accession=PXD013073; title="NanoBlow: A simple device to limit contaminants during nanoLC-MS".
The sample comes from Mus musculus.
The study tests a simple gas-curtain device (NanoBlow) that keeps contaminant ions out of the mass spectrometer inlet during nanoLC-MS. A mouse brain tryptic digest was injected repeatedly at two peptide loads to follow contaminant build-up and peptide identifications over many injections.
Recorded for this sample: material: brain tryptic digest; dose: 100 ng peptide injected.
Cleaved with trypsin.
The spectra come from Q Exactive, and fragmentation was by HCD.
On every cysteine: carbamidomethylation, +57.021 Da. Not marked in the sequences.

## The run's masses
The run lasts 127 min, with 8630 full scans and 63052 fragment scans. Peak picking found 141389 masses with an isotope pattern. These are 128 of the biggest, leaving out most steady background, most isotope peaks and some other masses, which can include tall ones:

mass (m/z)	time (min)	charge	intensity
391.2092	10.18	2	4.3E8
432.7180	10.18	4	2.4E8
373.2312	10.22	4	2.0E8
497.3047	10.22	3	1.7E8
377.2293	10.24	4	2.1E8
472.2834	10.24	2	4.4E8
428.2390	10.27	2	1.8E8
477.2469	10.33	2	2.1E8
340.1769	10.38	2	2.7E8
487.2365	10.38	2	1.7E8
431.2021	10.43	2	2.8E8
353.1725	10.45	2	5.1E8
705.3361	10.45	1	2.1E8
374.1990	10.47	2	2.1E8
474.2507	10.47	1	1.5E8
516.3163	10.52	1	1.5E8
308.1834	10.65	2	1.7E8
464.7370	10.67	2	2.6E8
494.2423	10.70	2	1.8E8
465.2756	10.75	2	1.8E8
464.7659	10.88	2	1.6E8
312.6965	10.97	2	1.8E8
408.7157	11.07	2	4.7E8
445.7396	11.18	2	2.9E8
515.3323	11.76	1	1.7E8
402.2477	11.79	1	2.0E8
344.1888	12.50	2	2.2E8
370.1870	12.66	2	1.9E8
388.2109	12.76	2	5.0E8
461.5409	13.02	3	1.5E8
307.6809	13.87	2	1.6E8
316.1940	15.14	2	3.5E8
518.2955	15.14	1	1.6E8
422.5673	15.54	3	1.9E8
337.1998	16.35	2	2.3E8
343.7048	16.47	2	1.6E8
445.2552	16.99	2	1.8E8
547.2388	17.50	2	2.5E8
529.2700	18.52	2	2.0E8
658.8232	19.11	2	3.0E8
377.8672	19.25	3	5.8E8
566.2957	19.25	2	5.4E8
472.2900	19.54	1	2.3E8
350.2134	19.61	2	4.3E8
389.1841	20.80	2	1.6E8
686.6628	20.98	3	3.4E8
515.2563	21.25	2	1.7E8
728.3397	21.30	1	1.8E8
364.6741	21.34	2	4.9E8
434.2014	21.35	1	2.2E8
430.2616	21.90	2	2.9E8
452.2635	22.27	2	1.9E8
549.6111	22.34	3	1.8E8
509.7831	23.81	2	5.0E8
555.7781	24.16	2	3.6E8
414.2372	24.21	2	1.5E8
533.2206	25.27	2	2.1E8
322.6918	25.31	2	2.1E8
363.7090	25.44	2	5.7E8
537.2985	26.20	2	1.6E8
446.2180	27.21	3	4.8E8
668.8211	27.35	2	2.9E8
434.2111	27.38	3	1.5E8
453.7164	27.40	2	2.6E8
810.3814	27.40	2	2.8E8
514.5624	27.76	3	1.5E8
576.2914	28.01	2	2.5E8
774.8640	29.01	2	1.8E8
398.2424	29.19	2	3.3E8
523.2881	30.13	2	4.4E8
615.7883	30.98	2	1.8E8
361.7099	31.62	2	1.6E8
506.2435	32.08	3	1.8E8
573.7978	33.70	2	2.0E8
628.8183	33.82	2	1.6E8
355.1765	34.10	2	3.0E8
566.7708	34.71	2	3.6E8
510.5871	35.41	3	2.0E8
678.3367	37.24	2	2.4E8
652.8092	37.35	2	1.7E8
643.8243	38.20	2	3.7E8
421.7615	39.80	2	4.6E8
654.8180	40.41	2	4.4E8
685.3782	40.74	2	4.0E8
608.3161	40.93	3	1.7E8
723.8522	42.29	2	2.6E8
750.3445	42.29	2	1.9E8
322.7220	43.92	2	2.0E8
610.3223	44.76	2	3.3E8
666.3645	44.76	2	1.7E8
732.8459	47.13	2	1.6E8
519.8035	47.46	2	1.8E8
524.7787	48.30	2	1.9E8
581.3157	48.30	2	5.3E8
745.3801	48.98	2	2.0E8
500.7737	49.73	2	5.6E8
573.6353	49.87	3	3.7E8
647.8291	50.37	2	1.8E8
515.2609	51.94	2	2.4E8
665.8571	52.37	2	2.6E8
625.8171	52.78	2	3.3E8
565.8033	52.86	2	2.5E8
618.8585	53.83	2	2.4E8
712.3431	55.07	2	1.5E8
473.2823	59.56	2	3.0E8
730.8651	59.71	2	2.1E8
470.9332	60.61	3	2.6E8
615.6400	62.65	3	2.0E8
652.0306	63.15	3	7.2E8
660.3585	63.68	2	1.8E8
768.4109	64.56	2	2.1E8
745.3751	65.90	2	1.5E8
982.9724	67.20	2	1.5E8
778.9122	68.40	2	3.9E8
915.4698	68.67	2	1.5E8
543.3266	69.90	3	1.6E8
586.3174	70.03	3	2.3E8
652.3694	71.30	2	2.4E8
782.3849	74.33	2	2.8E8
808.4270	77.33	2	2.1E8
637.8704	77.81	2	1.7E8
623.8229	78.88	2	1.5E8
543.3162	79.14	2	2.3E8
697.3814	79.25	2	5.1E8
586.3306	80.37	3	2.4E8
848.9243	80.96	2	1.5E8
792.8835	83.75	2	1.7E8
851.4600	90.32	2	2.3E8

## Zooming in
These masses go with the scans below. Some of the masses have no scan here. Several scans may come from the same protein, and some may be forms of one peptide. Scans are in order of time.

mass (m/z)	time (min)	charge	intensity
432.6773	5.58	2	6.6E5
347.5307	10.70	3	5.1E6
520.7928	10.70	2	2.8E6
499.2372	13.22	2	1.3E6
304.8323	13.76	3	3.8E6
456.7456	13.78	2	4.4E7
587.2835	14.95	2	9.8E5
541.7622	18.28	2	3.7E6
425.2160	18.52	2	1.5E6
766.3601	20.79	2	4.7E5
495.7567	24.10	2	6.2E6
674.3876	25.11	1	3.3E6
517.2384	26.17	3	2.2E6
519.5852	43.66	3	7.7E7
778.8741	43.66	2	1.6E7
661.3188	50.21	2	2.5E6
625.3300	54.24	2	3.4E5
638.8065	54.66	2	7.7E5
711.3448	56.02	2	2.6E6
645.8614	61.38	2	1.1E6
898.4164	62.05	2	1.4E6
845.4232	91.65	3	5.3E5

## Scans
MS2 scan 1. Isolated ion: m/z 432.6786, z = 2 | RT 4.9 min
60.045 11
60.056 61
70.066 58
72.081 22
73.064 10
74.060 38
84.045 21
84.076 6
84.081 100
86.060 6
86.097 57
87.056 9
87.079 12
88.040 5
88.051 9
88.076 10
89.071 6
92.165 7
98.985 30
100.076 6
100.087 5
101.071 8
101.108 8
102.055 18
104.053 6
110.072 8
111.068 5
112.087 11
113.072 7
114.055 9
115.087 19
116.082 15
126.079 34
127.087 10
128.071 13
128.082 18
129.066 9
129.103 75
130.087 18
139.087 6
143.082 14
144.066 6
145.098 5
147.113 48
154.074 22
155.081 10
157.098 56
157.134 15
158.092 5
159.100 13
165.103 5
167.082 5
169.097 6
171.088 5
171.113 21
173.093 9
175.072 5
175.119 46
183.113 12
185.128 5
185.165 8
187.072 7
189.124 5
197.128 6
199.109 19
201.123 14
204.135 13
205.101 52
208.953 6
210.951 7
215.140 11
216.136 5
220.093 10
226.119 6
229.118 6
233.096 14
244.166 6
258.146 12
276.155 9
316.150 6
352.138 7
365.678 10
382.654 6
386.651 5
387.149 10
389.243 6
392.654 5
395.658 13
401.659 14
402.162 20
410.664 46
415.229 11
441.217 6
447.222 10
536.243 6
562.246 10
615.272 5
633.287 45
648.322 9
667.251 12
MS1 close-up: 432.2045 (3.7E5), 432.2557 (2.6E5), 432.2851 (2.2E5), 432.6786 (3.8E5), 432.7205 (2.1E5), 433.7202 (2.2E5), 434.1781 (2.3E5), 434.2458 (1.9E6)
Fragment assignments: no assignments
Rank 1: no confident match

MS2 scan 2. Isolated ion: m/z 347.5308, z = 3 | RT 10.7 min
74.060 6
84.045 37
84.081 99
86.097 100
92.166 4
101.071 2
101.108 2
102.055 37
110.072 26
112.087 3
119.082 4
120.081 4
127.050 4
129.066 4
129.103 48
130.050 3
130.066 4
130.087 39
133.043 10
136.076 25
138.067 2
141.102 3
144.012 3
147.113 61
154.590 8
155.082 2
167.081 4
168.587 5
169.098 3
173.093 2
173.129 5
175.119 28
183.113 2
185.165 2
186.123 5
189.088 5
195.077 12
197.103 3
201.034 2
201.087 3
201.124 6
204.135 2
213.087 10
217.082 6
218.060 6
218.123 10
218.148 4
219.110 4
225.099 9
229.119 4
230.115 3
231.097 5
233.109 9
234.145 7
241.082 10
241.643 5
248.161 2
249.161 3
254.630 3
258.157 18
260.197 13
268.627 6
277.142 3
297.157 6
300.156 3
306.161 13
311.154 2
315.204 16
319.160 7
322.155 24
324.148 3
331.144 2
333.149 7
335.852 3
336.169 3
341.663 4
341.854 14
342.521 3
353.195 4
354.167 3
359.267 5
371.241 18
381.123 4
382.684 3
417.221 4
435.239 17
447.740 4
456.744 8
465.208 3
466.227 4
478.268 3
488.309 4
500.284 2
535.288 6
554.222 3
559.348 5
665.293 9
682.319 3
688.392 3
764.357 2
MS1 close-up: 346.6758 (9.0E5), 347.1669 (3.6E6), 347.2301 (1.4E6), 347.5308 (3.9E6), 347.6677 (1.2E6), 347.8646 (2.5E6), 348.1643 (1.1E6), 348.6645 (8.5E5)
Fragment assignments:
  147.113 y1 +K
  74.060 y1²⁺
  260.197 y2 +L
  359.267 y3 +V
  488.309 y4 +E
  559.348 y5 +A
  688.392 y6 +E
  456.744 y8²⁺ +SH
  353.195 b3 +KSH
  277.142 b5²⁺ +EA
  682.319 b6 +E
  341.663 b6²⁺
  447.740 b8²⁺ +VL
  129.103 y1-H2O
  130.087 y1-NH3
  336.169 b3-NH3
  168.587 b3-NH3²⁺
  465.208 b4-NH3
  233.109 b4-NH3²⁺
  268.627 b5-NH3²⁺
  665.293 b6-NH3
  333.149 b6-NH3²⁺
  764.357 b7-NH3
  382.684 b7-NH3²⁺
  101.108 a1
  341.854 parent-NH3³⁺
  300.156 internal-AEV
  84.045 imm. E-H2O
  84.081 imm. K-NH3
  86.097 imm. L/I
  102.055 imm. E
  110.072 imm. H
Rank 1: KSHEAEVLK
ID confidence: 99%
Other candidates: n/a

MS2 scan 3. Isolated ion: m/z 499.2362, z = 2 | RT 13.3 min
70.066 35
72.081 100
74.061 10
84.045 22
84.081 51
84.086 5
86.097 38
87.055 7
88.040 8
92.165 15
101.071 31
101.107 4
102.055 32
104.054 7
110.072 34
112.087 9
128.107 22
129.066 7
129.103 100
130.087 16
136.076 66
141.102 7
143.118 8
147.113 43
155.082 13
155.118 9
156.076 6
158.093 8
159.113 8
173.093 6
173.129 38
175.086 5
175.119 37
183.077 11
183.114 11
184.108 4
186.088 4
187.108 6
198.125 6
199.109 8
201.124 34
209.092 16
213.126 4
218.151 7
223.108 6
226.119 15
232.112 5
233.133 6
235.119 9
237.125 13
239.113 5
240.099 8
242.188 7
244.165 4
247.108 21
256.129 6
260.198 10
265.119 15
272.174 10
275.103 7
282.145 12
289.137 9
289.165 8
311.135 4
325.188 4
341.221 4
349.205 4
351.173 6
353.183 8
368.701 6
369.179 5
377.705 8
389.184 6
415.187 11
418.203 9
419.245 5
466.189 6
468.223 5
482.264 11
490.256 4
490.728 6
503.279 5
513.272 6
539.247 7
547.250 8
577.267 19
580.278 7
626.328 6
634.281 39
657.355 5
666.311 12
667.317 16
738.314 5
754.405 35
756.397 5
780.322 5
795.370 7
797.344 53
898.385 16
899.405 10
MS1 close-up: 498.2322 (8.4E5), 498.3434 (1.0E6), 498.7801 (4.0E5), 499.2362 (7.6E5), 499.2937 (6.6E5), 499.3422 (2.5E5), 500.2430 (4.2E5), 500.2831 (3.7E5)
Fragment assignments:
  175.119 y1 +R
  289.165 y2 +N
  418.203 y3 +E
  547.250 y4 +E
  634.281 y5 +S
  797.344 y6 +Y
  898.385 y7 +T
  201.124 b2 +VT
  158.093 y1-NH3
  265.119 y4-H2O²⁺
  780.322 y6-NH3
  183.114 b2-H2O
  173.129 a2
  490.728 parent-NH3²⁺
  72.081 imm. V
  74.061 imm. T
  84.045 imm. E-H2O
  87.055 imm. N
  102.055 imm. E
  112.087 imm. R-NH3
  136.076 imm. Y
Rank 1: VTYSEENR
ID confidence: 99%
Other candidates: n/a

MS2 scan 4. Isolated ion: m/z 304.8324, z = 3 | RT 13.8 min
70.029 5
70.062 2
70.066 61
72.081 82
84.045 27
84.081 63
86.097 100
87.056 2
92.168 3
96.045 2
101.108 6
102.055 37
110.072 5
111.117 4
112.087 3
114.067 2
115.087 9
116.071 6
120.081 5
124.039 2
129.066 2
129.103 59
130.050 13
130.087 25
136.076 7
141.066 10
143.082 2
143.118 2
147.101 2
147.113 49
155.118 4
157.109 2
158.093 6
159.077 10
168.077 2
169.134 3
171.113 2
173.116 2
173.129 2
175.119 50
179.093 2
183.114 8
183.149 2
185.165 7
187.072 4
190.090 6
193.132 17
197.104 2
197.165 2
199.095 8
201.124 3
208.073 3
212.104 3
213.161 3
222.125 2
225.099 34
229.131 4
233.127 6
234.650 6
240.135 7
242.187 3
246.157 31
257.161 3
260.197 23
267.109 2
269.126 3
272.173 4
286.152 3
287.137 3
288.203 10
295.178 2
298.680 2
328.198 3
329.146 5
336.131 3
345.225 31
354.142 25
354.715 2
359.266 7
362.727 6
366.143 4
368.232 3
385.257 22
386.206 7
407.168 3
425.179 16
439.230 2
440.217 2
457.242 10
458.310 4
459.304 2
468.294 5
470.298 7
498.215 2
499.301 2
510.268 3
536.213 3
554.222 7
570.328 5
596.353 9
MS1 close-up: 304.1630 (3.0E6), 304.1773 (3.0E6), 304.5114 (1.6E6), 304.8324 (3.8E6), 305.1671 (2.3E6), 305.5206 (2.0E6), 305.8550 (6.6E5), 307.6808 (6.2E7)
Against scan 2, the neutral mass is about 128.10 Da lighter. The peaks in common include that scan's y1, y2 and y3. Shifted by that mass: that scan's b3 to 225.099 (b2 here), b6 to 554.222 (b5 here).
Fragment assignments:
  147.113 y1 +K
  260.197 y2 +L
  359.266 y3 +V
  225.099 b2 +SH
  354.142 b3 +E
  425.179 b4 +A
  554.222 b5 +E
  129.103 y1-H2O
  130.087 y1-NH3
  242.187 y2-H2O
  470.298 y4-H2O
  336.131 b3-H2O
  407.168 b4-H2O
  536.213 b5-H2O
  197.104 a2
  72.081 imm. V
  84.045 imm. E-H2O
  84.081 imm. K-NH3
  86.097 imm. L/I
  101.108 imm. K
  102.055 imm. E
  110.072 imm. H
Rank 1: SHEAEVLK
ID confidence: 99%
Other candidates: n/a

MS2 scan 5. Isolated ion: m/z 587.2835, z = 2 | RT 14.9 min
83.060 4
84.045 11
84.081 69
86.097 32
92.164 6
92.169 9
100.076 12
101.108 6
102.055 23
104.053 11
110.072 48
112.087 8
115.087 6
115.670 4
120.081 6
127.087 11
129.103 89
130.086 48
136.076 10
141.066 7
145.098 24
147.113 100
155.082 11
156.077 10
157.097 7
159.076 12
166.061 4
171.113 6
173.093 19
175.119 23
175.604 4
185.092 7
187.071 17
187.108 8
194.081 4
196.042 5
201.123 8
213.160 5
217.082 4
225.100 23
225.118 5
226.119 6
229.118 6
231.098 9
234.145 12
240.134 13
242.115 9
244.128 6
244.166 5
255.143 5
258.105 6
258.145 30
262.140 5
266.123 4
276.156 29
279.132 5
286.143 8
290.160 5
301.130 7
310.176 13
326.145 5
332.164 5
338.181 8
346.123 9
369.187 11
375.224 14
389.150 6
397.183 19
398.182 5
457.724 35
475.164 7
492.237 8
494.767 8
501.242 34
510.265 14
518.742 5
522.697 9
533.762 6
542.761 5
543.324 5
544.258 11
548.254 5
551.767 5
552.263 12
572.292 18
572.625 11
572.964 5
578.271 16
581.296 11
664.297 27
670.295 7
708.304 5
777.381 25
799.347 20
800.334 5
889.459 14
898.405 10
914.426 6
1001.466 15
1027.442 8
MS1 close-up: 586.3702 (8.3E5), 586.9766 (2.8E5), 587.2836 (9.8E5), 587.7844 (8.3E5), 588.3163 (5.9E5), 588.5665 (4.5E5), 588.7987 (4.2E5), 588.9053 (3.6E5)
Fragment assignments:
  147.113 y1 +K
  276.156 y2 +E
  375.224 y3 +V
  664.297 y5 +CE
  777.381 y6 +I
  914.426 y7 +H
  457.724 y7²⁺
  1001.466 y8 +S
  501.242 y8²⁺
  551.767 y9²⁺ +T
  173.093 b2 +AT
  397.183 b4 +SH
  510.265 b5 +I
  670.295 b6 +C
  799.347 b7 +E
  898.405 b8 +V
  1027.442 b9 +E
  129.103 y1-H2O
  130.086 y1-NH3
  258.145 y2-H2O
  492.237 y8-H2O²⁺
  542.761 y9-H2O²⁺
  155.082 b2-H2O
  242.115 b3-H2O
  145.098 a2
  369.187 a4
  578.271 parent-H2O²⁺
  201.123 internal-EV-CO
  225.100 internal-SH
  229.118 internal-EV
  326.145 internal-TSH
  338.181 internal-SHI
  389.150 internal-CEV
  84.045 imm. E-H2O
  84.081 imm. K-NH3
  86.097 imm. L/I
  101.108 imm. K
  102.055 imm. E
  110.072 imm. H
Rank 1: ATSHICEVEK
ID confidence: 99%
Other candidates: n/a

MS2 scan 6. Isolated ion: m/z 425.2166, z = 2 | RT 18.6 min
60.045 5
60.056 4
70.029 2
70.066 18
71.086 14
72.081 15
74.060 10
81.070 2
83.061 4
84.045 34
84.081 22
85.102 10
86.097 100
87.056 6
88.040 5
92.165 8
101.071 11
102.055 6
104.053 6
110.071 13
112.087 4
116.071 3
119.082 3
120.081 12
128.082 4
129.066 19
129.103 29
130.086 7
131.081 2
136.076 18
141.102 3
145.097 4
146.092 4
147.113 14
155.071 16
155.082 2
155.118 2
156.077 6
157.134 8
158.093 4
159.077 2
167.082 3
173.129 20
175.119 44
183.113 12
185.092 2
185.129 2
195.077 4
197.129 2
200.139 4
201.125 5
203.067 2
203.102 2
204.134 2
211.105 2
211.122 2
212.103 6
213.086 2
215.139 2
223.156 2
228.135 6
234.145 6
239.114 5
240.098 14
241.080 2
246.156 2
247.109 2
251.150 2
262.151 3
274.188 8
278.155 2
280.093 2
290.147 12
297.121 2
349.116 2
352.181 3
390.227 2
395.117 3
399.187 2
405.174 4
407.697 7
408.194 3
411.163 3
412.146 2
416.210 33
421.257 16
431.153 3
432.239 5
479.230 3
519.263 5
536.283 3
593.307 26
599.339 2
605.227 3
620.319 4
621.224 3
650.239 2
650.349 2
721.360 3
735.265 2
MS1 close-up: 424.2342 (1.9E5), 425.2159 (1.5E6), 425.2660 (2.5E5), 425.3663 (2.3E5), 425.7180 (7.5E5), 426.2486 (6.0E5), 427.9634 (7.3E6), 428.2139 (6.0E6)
Fragment assignments:
  175.119 y1 +R
  274.188 y2 +V
  421.257 y3 +F
  536.283 y4 +D
  593.307 y5 +G
  721.360 y6 +Q
  158.093 y1-NH3
  519.263 y4-NH3
  352.181 y6-H2O²⁺
  239.114 b2-H2O
  240.098 b2-NH3
  297.121 b3-NH3
  411.163 b4-H2O
  412.146 b4-NH3
  101.071 a1
  416.210 parent-H2O²⁺
  72.081 imm. V
  84.045 imm. Q-NH3
  88.040 imm. D
  112.087 imm. R-NH3
  120.081 imm. F
Rank 1: QQGDFVR
ID confidence: 99%
Other candidates: n/a

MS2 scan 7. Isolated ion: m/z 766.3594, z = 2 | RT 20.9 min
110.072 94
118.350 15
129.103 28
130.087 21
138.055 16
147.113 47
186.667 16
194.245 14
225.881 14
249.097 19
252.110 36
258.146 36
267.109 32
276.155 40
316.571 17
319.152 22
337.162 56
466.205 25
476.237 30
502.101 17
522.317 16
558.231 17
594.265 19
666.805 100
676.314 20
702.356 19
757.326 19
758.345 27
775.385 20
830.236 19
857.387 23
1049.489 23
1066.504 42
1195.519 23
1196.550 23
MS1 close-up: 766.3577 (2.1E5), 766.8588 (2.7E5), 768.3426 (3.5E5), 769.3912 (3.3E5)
Fragment assignments:
  147.113 y1 +K
  276.155 y2 +E
  476.237 y4 +AE
  676.314 y6 +AE
  775.385 y7 +V
  1066.504 y9 +QY
  666.805 y11²⁺ +HE
  337.162 b3 +AQH
  466.205 b4 +E
  594.265 b5 +Q
  757.326 b6 +Y
  129.103 y1-H2O
  130.087 y1-NH3
  258.146 y2-H2O
  1049.489 y9-NH3
  319.152 b3-H2O
  249.097 internal-HE-H2O
  267.109 internal-HE
  558.231 internal-HEQY
  110.072 imm. H
Rank 1: AQHEQYVAEAEEK
ID confidence: 99%
Other candidates: n/a

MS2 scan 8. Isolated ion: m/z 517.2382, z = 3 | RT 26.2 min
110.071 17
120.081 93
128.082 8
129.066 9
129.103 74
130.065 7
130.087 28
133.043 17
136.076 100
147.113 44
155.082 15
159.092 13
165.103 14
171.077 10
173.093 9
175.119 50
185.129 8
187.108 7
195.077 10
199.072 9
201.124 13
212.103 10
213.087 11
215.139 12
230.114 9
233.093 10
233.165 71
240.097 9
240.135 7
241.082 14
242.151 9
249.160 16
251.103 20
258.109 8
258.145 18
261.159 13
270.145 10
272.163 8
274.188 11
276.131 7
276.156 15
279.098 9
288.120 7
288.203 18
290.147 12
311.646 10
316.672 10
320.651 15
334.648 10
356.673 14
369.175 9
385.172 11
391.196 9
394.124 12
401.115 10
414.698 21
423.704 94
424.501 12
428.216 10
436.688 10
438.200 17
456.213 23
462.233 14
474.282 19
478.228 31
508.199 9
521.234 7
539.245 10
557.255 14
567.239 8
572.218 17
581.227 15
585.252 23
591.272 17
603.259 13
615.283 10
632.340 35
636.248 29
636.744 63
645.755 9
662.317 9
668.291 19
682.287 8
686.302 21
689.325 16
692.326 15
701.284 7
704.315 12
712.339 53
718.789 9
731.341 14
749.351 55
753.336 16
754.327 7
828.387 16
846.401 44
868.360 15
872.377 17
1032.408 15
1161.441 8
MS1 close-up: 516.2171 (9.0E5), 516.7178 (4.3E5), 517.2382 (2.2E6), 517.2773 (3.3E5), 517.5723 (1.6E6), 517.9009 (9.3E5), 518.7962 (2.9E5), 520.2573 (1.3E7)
Fragment assignments:
  147.113 y1 +K
  276.156 y2 +E
  462.233 y3 +W
  591.272 y4 +E
  692.326 y5 +T
  749.351 y6 +G
  846.401 y7 +P
  423.704 y7²⁺
  173.093 b3²⁺ +ESK
  603.259 b5 +EE
  704.315 b6 +T
  129.103 y1-H2O
  130.087 y1-NH3
  258.145 y2-H2O
  731.341 y6-H2O
  828.387 y7-H2O
  414.698 y7-H2O²⁺
  199.072 b2-H2O
  456.213 b4-H2O
  585.252 b5-H2O
  686.302 b6-H2O
  288.120 internal-GTE
  385.172 internal-ETPG
  159.092 imm. W
Rank 1: ESKEETPGTEWEK
ID confidence: 99%
Other candidates: n/a
Probably mixed in: LFQECCPHSTDR [z=3] - y1 175.119, b2 261.159, y2 290.147, y3 391.196, y4 478.228, y5 615.283, y6 712.339, y9 1161.441

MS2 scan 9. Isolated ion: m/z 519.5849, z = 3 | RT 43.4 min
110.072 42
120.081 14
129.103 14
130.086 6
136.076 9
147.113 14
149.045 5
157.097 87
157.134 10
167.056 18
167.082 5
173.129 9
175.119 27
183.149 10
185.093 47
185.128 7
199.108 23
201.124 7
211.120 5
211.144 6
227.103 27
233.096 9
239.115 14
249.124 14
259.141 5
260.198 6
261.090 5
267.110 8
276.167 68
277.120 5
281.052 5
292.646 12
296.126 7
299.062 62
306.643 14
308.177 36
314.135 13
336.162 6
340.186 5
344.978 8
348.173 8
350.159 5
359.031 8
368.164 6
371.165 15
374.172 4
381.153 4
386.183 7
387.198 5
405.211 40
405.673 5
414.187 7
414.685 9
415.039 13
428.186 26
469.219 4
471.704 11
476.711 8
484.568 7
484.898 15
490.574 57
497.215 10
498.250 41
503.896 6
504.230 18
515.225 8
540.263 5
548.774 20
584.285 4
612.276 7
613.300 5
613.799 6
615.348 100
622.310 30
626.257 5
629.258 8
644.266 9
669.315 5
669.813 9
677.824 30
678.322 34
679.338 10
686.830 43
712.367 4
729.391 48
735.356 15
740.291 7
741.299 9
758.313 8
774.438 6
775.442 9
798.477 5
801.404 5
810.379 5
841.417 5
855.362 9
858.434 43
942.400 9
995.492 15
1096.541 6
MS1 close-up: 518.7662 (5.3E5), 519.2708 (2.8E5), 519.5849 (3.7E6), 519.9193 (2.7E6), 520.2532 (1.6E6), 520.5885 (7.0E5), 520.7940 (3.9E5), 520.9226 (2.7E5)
Fragment assignments:
  175.119 y1 +R
  276.167 y2 +T
  405.211 y3 +E
  615.348 y5 +PL
  308.177 y5²⁺
  729.391 y6 +N
  858.434 y7 +E
  995.492 y8 +H
  498.250 y8²⁺
  1096.541 y9 +T
  548.774 y9²⁺
  622.310 y10²⁺ +F
  686.830 y11²⁺ +E
  735.356 y12²⁺ +P
  490.574 y12³⁺
  185.093 b2 +SP
  314.135 b3 +E
  350.159 b6²⁺ +FTH
  414.685 b7²⁺ +E
  942.400 b8 +N
  471.704 b8²⁺
  259.141 y2-NH3
  387.198 y3-H2O
  712.367 y6-NH3
  540.263 y9-NH3²⁺
  613.300 y10-H2O²⁺
  613.799 y10-NH3²⁺
  677.824 y11-H2O²⁺
  678.322 y11-NH3²⁺
  167.082 b2-H2O
  296.126 b3-H2O
  405.673 b7-H2O²⁺
  157.097 a2
  183.149 internal-PL-CO
  199.108 internal-PE-CO
  211.120 internal-TH-CO
  211.144 internal-PL
  227.103 internal-PE
  239.115 internal-TH
  249.124 internal-FT
  267.110 internal-HE
  277.120 internal-EF
  340.186 internal-PLE
  374.172 internal-PEF
  381.153 internal-HEN
  386.183 internal-FTH
  515.225 internal-EFTH
  612.276 internal-PEFTH
  110.072 imm. H
  120.081 imm. F
Rank 1: SPEFTHENPLETR
ID confidence: 99%
Other candidates: n/a

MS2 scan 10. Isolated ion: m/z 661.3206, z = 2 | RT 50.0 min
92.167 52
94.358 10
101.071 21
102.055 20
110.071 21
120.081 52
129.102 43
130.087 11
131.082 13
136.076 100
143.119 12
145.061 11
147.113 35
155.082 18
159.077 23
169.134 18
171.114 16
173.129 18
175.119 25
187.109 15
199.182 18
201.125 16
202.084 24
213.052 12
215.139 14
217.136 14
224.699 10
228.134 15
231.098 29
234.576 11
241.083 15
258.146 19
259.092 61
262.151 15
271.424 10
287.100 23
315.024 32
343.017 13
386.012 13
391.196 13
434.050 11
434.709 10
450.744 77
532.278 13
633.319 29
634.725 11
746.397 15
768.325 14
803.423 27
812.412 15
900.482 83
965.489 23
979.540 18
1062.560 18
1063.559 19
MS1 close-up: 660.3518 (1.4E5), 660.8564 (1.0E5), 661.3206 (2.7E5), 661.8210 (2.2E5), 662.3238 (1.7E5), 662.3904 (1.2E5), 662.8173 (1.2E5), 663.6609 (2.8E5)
Fragment assignments:
  175.119 y1 +R
  262.151 y2 +S
  391.196 y3 +E
  633.319 y5 +EI
  746.397 y6 +I
  803.423 y7 +G
  900.482 y8 +P
  450.744 y8²⁺
  1063.559 y9 +Y
  532.278 y9²⁺
  259.092 b2 +EE
  241.083 b2-H2O
  102.055 a1
  231.098 a2
  143.119 internal-GI-CO
  155.082 internal-PG
  171.114 internal-GI
  136.076 imm. Y
Rank 1: EEYPGIEIESR
ID confidence: 99%
Other candidates: n/a

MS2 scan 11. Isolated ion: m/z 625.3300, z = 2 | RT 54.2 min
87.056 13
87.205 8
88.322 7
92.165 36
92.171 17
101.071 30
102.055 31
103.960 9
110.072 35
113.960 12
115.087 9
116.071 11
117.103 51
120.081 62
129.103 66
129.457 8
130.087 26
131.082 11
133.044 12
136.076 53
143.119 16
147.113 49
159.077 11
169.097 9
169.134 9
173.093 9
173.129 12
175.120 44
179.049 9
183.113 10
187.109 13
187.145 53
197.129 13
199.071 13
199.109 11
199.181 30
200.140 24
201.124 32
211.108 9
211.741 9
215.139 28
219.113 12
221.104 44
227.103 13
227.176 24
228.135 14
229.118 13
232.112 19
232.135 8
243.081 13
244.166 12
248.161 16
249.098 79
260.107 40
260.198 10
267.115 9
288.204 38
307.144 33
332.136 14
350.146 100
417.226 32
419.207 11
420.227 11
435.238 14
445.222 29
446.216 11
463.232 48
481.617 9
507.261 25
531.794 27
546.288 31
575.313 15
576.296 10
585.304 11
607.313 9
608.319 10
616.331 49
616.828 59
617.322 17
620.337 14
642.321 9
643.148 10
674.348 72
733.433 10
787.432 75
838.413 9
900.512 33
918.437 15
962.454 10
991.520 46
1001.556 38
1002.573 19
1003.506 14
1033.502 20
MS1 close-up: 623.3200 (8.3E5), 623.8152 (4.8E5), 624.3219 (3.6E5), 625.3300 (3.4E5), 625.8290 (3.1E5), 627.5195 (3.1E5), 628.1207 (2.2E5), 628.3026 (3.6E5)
Fragment assignments:
  175.120 y1 +R
  288.204 y2 +L
  546.288 y4 +EE
  674.348 y5 +Q
  787.432 y6 +L
  900.512 y7 +L
  1001.556 y8 +T
  249.098 b2 +(pyro)-QH
  350.146 b3 +T
  463.232 b4 +L
  962.454 b8
  332.136 b3-H2O
  445.222 b4-H2O
  221.104 a2
  435.238 a4
  616.331 parent-H2O²⁺
  616.828 parent-NH3²⁺
  101.071 imm. Q
  102.055 imm. E
  110.072 imm. H
Rank 1: (pyro)-QHTLLQEELR
ID confidence: 99%
Other candidates: n/a

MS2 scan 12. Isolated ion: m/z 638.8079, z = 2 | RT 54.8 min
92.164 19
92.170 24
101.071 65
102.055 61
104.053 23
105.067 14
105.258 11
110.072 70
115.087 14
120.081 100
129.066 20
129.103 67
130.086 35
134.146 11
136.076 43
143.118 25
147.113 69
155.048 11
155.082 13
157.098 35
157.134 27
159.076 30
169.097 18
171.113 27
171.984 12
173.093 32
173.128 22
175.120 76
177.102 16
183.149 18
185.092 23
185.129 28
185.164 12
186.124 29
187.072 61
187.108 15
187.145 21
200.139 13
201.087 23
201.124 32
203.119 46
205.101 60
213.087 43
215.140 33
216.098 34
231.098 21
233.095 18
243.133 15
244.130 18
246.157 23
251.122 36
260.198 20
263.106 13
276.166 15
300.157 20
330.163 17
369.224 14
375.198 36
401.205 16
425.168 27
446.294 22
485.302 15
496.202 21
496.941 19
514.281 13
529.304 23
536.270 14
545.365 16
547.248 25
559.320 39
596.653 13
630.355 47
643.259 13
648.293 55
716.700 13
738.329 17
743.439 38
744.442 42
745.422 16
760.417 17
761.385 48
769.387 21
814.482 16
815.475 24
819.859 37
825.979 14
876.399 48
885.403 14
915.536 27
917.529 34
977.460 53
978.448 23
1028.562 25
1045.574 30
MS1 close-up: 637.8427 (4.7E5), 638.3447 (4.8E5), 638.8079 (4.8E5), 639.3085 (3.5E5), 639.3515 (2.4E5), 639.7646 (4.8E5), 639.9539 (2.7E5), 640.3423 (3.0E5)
Fragment assignments:
  175.120 y1 +R
  375.198 y3 +AE
  547.248 y5 +GD
  648.293 y6 +T
  761.385 y7 +L
  876.399 y8 +D
  977.460 y9 +T
  187.072 b2 +DA
  300.157 b3 +L
  401.205 b4 +T
  769.387 b8-H2O
  159.076 a2
  102.055 imm. E
Rank 1: DALTDLTGDAER
ID confidence: 99%
Other candidates: n/a
Probably mixed in: ETETALAALEAR [z=2] - b2 231.098, y2 246.157, y5 559.320, y6 630.355, y7 743.439, y8 814.482

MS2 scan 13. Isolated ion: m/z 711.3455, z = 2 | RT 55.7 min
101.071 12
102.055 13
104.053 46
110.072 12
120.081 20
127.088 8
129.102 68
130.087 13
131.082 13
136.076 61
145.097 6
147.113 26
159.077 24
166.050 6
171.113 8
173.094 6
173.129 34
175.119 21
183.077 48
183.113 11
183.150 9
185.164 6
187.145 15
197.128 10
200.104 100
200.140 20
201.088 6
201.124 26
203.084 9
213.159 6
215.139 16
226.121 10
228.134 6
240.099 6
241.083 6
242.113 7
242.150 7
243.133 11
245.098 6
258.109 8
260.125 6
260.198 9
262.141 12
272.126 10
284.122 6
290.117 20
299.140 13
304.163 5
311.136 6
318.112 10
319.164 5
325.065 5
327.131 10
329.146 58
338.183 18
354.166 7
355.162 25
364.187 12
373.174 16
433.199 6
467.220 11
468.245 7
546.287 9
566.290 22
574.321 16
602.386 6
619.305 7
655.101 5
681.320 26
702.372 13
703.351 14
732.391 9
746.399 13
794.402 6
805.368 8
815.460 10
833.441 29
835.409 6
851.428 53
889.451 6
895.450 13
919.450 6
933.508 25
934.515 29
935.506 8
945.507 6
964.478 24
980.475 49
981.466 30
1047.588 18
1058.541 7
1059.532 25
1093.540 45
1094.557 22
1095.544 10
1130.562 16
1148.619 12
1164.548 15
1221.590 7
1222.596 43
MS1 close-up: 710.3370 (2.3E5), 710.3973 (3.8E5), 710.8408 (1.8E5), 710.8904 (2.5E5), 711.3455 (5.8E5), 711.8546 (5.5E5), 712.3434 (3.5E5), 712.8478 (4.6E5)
Fragment assignments:
  175.119 y1 +R
  338.183 y2 +Y
  467.220 y3 +E
  566.290 y4 +V
  681.320 y5 +D
  794.402 y6 +L
  851.428 y7 +G
  980.475 y8 +E
  1222.596 y10 +EL
  200.104 b2 +AQ
  329.146 b3 +E
  183.077 b2-NH3
  311.136 b3-H2O
  101.071 imm. Q
  102.055 imm. E
  136.076 imm. Y
Rank 1: AQELEGLDVEYR
ID confidence: 90%
Other candidates: n/a

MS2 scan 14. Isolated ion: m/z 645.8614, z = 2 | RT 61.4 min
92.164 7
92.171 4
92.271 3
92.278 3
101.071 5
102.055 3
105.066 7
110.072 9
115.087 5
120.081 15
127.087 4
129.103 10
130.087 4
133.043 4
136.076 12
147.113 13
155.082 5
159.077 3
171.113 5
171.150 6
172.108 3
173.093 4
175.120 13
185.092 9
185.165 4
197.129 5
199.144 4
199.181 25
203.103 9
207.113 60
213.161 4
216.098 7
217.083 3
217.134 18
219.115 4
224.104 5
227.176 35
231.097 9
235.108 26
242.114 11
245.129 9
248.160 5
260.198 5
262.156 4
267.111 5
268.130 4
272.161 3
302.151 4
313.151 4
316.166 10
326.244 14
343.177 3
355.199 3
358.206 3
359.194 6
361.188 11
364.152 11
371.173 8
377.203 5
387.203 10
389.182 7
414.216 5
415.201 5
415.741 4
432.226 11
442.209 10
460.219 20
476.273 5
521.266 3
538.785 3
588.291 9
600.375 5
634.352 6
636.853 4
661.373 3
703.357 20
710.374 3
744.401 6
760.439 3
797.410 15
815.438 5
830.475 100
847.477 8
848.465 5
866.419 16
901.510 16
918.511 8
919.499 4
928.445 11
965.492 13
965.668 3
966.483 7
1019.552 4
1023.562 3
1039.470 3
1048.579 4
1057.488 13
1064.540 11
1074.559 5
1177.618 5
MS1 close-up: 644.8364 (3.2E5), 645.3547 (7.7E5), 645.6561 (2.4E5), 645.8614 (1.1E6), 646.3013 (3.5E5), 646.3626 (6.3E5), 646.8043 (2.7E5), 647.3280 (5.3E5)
Fragment assignments:
  147.113 y1 +K
  260.198 y2 +L
  661.373 y5 +CQL
  760.439 y6 +V
  847.477 y7 +S
  918.511 y8 +A
  1019.552 y9 +T
  1177.618 y11 +GT
  171.113 b2 +LG
  272.161 b3 +T
  129.103 y1-H2O
  130.087 y1-NH3
  355.199 b4-H2O
  636.853 parent-H2O²⁺
  101.071 imm. Q
  133.043 imm. C(cam)
Rank 1: LGTTASVCQLLK
ID confidence: 90%
Other candidates: n/a

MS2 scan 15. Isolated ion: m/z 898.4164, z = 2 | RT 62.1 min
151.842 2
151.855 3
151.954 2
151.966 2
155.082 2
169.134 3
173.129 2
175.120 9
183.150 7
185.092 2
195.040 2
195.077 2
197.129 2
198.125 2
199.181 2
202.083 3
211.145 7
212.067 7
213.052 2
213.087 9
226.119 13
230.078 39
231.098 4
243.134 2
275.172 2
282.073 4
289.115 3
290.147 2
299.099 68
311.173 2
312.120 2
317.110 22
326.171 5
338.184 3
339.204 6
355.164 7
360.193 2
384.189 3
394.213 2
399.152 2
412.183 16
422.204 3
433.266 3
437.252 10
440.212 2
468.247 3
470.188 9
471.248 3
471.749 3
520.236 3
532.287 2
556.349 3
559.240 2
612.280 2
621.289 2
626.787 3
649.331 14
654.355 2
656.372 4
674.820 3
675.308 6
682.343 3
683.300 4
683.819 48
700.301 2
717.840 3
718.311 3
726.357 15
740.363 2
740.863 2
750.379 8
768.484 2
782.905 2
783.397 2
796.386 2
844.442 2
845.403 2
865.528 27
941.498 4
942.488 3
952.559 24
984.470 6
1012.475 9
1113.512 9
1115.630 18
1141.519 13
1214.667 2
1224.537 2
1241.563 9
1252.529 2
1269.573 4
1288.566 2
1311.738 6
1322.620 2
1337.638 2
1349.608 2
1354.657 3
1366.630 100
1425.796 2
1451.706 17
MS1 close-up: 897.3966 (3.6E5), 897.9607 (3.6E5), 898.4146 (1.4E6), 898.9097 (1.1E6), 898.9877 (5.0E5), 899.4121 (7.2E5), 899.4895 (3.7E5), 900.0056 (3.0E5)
Fragment assignments:
  175.120 y1 +R
  338.184 y2 +Y
  437.252 y3 +V
  649.331 y5 +PD
  750.379 y6 +T
  1012.475 y8 +DF
  1141.519 y9 +E
  1269.573 y10 +Q
  1366.630 y11 +P
  683.819 y11²⁺
  740.363 y12²⁺ +I
  230.078 b2 +ND
  317.110 b3 +S
  1349.608 y11-NH3
  674.820 y11-H2O²⁺
  675.308 y11-NH3²⁺
  212.067 b2-H2O
  213.052 b2-NH3
  299.099 b3-H2O
  412.183 b4-H2O
  202.083 a2
  289.115 a3
  183.150 internal-IP-CO
  185.092 internal-PD-CO
  198.125 internal-PQ-CO
  211.145 internal-IP
  213.087 internal-PD
  226.119 internal-PQ
  339.204 internal-IPQ
  355.164 internal-PQE
  468.247 internal-IPQE
  470.188 internal-PQED
  718.311 internal-PQEDFT
  740.863 y12²⁺+i
Rank 1: NDSIPQEDFTPDVYR
ID confidence: 99%
Other candidates: n/a

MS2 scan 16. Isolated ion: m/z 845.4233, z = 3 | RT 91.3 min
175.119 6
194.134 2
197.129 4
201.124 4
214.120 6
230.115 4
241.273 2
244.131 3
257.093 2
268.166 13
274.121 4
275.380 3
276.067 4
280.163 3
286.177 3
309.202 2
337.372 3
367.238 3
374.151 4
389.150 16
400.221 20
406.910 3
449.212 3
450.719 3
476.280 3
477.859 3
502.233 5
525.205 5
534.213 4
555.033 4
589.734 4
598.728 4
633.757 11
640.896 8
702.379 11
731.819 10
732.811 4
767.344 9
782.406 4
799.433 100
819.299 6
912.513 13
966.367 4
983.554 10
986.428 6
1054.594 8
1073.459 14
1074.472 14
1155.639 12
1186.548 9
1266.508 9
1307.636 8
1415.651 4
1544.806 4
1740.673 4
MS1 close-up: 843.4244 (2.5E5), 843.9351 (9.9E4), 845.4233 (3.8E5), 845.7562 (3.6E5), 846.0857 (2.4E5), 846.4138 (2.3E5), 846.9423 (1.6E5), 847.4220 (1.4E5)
Fragment assignments:
  175.119 y1 +R
  476.280 y4 +SLT
  702.379 y6 +PE
  799.433 y7 +P
  400.221 y7²⁺
  912.513 y8 +I
  983.554 y9 +A
  1054.594 y10 +A
  1155.639 y11 +T
  214.120 b2 +VN
  374.151 b3 +C
  819.299 b7
  966.367 b8 +F
  1266.508 b11 +TQA
  782.406 y7-NH3
  201.124 internal-SL
  230.115 internal-TQ
  244.131 internal-TAA
  268.166 internal-ALT-H2O
  286.177 internal-ALT
Rank 1: VNCSDNEFTQALTAAIPPESLTR
ID confidence: 99%
Other candidates: n/a

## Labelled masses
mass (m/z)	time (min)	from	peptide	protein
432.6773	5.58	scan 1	unlabelled	-
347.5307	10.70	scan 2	KSHEAEVLK	Stmn1
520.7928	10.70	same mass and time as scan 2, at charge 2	KSHEAEVLK	Stmn1
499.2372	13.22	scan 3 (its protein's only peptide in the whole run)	VTYSEENR	Slc14a1 (rests on one peptide)
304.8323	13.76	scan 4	SHEAEVLK	Stmn1
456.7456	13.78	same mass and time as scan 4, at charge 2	SHEAEVLK	Stmn1
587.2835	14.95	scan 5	ATSHICEVEK	Clip2
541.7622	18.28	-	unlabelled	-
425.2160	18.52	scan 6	QQGDFVR	Gars1
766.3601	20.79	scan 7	AQHEQYVAEAEEK	Clip2
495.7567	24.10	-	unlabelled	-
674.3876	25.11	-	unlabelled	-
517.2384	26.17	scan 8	ESKEETPGTEWEK	Cltb
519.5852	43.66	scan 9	SPEFTHENPLETR	Atp1a2
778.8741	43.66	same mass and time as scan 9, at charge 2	SPEFTHENPLETR	Atp1a2
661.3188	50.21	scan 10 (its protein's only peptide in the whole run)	EEYPGIEIESR	Mien1 (rests on one peptide)
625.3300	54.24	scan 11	(pyro)-QHTLLQEELR	Arhgef2
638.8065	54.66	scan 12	DALTDLTGDAER	Dagla
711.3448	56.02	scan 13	AQELEGLDVEYR	Clip2
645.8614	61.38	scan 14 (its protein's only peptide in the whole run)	LGTTASVCQLLK	Eml2 (rests on one peptide)
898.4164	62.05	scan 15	NDSIPQEDFTPDVYR	Plcb1
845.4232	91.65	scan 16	VNCSDNEFTQALTAAIPPESLTR	Immt

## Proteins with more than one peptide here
- Scans 2 and 4: 2 peptides of Stathmin (Stmn1, P54227). These scans cover residues 62-70 of its 149 residues.
- Scans 5, 7 and 13: 3 peptides of CAP-Gly domain-containing linker protein 2 (Clip2, Q9Z0H8). These scans cover residues 386-395, 402-414 and 733-744 of its 1047 residues.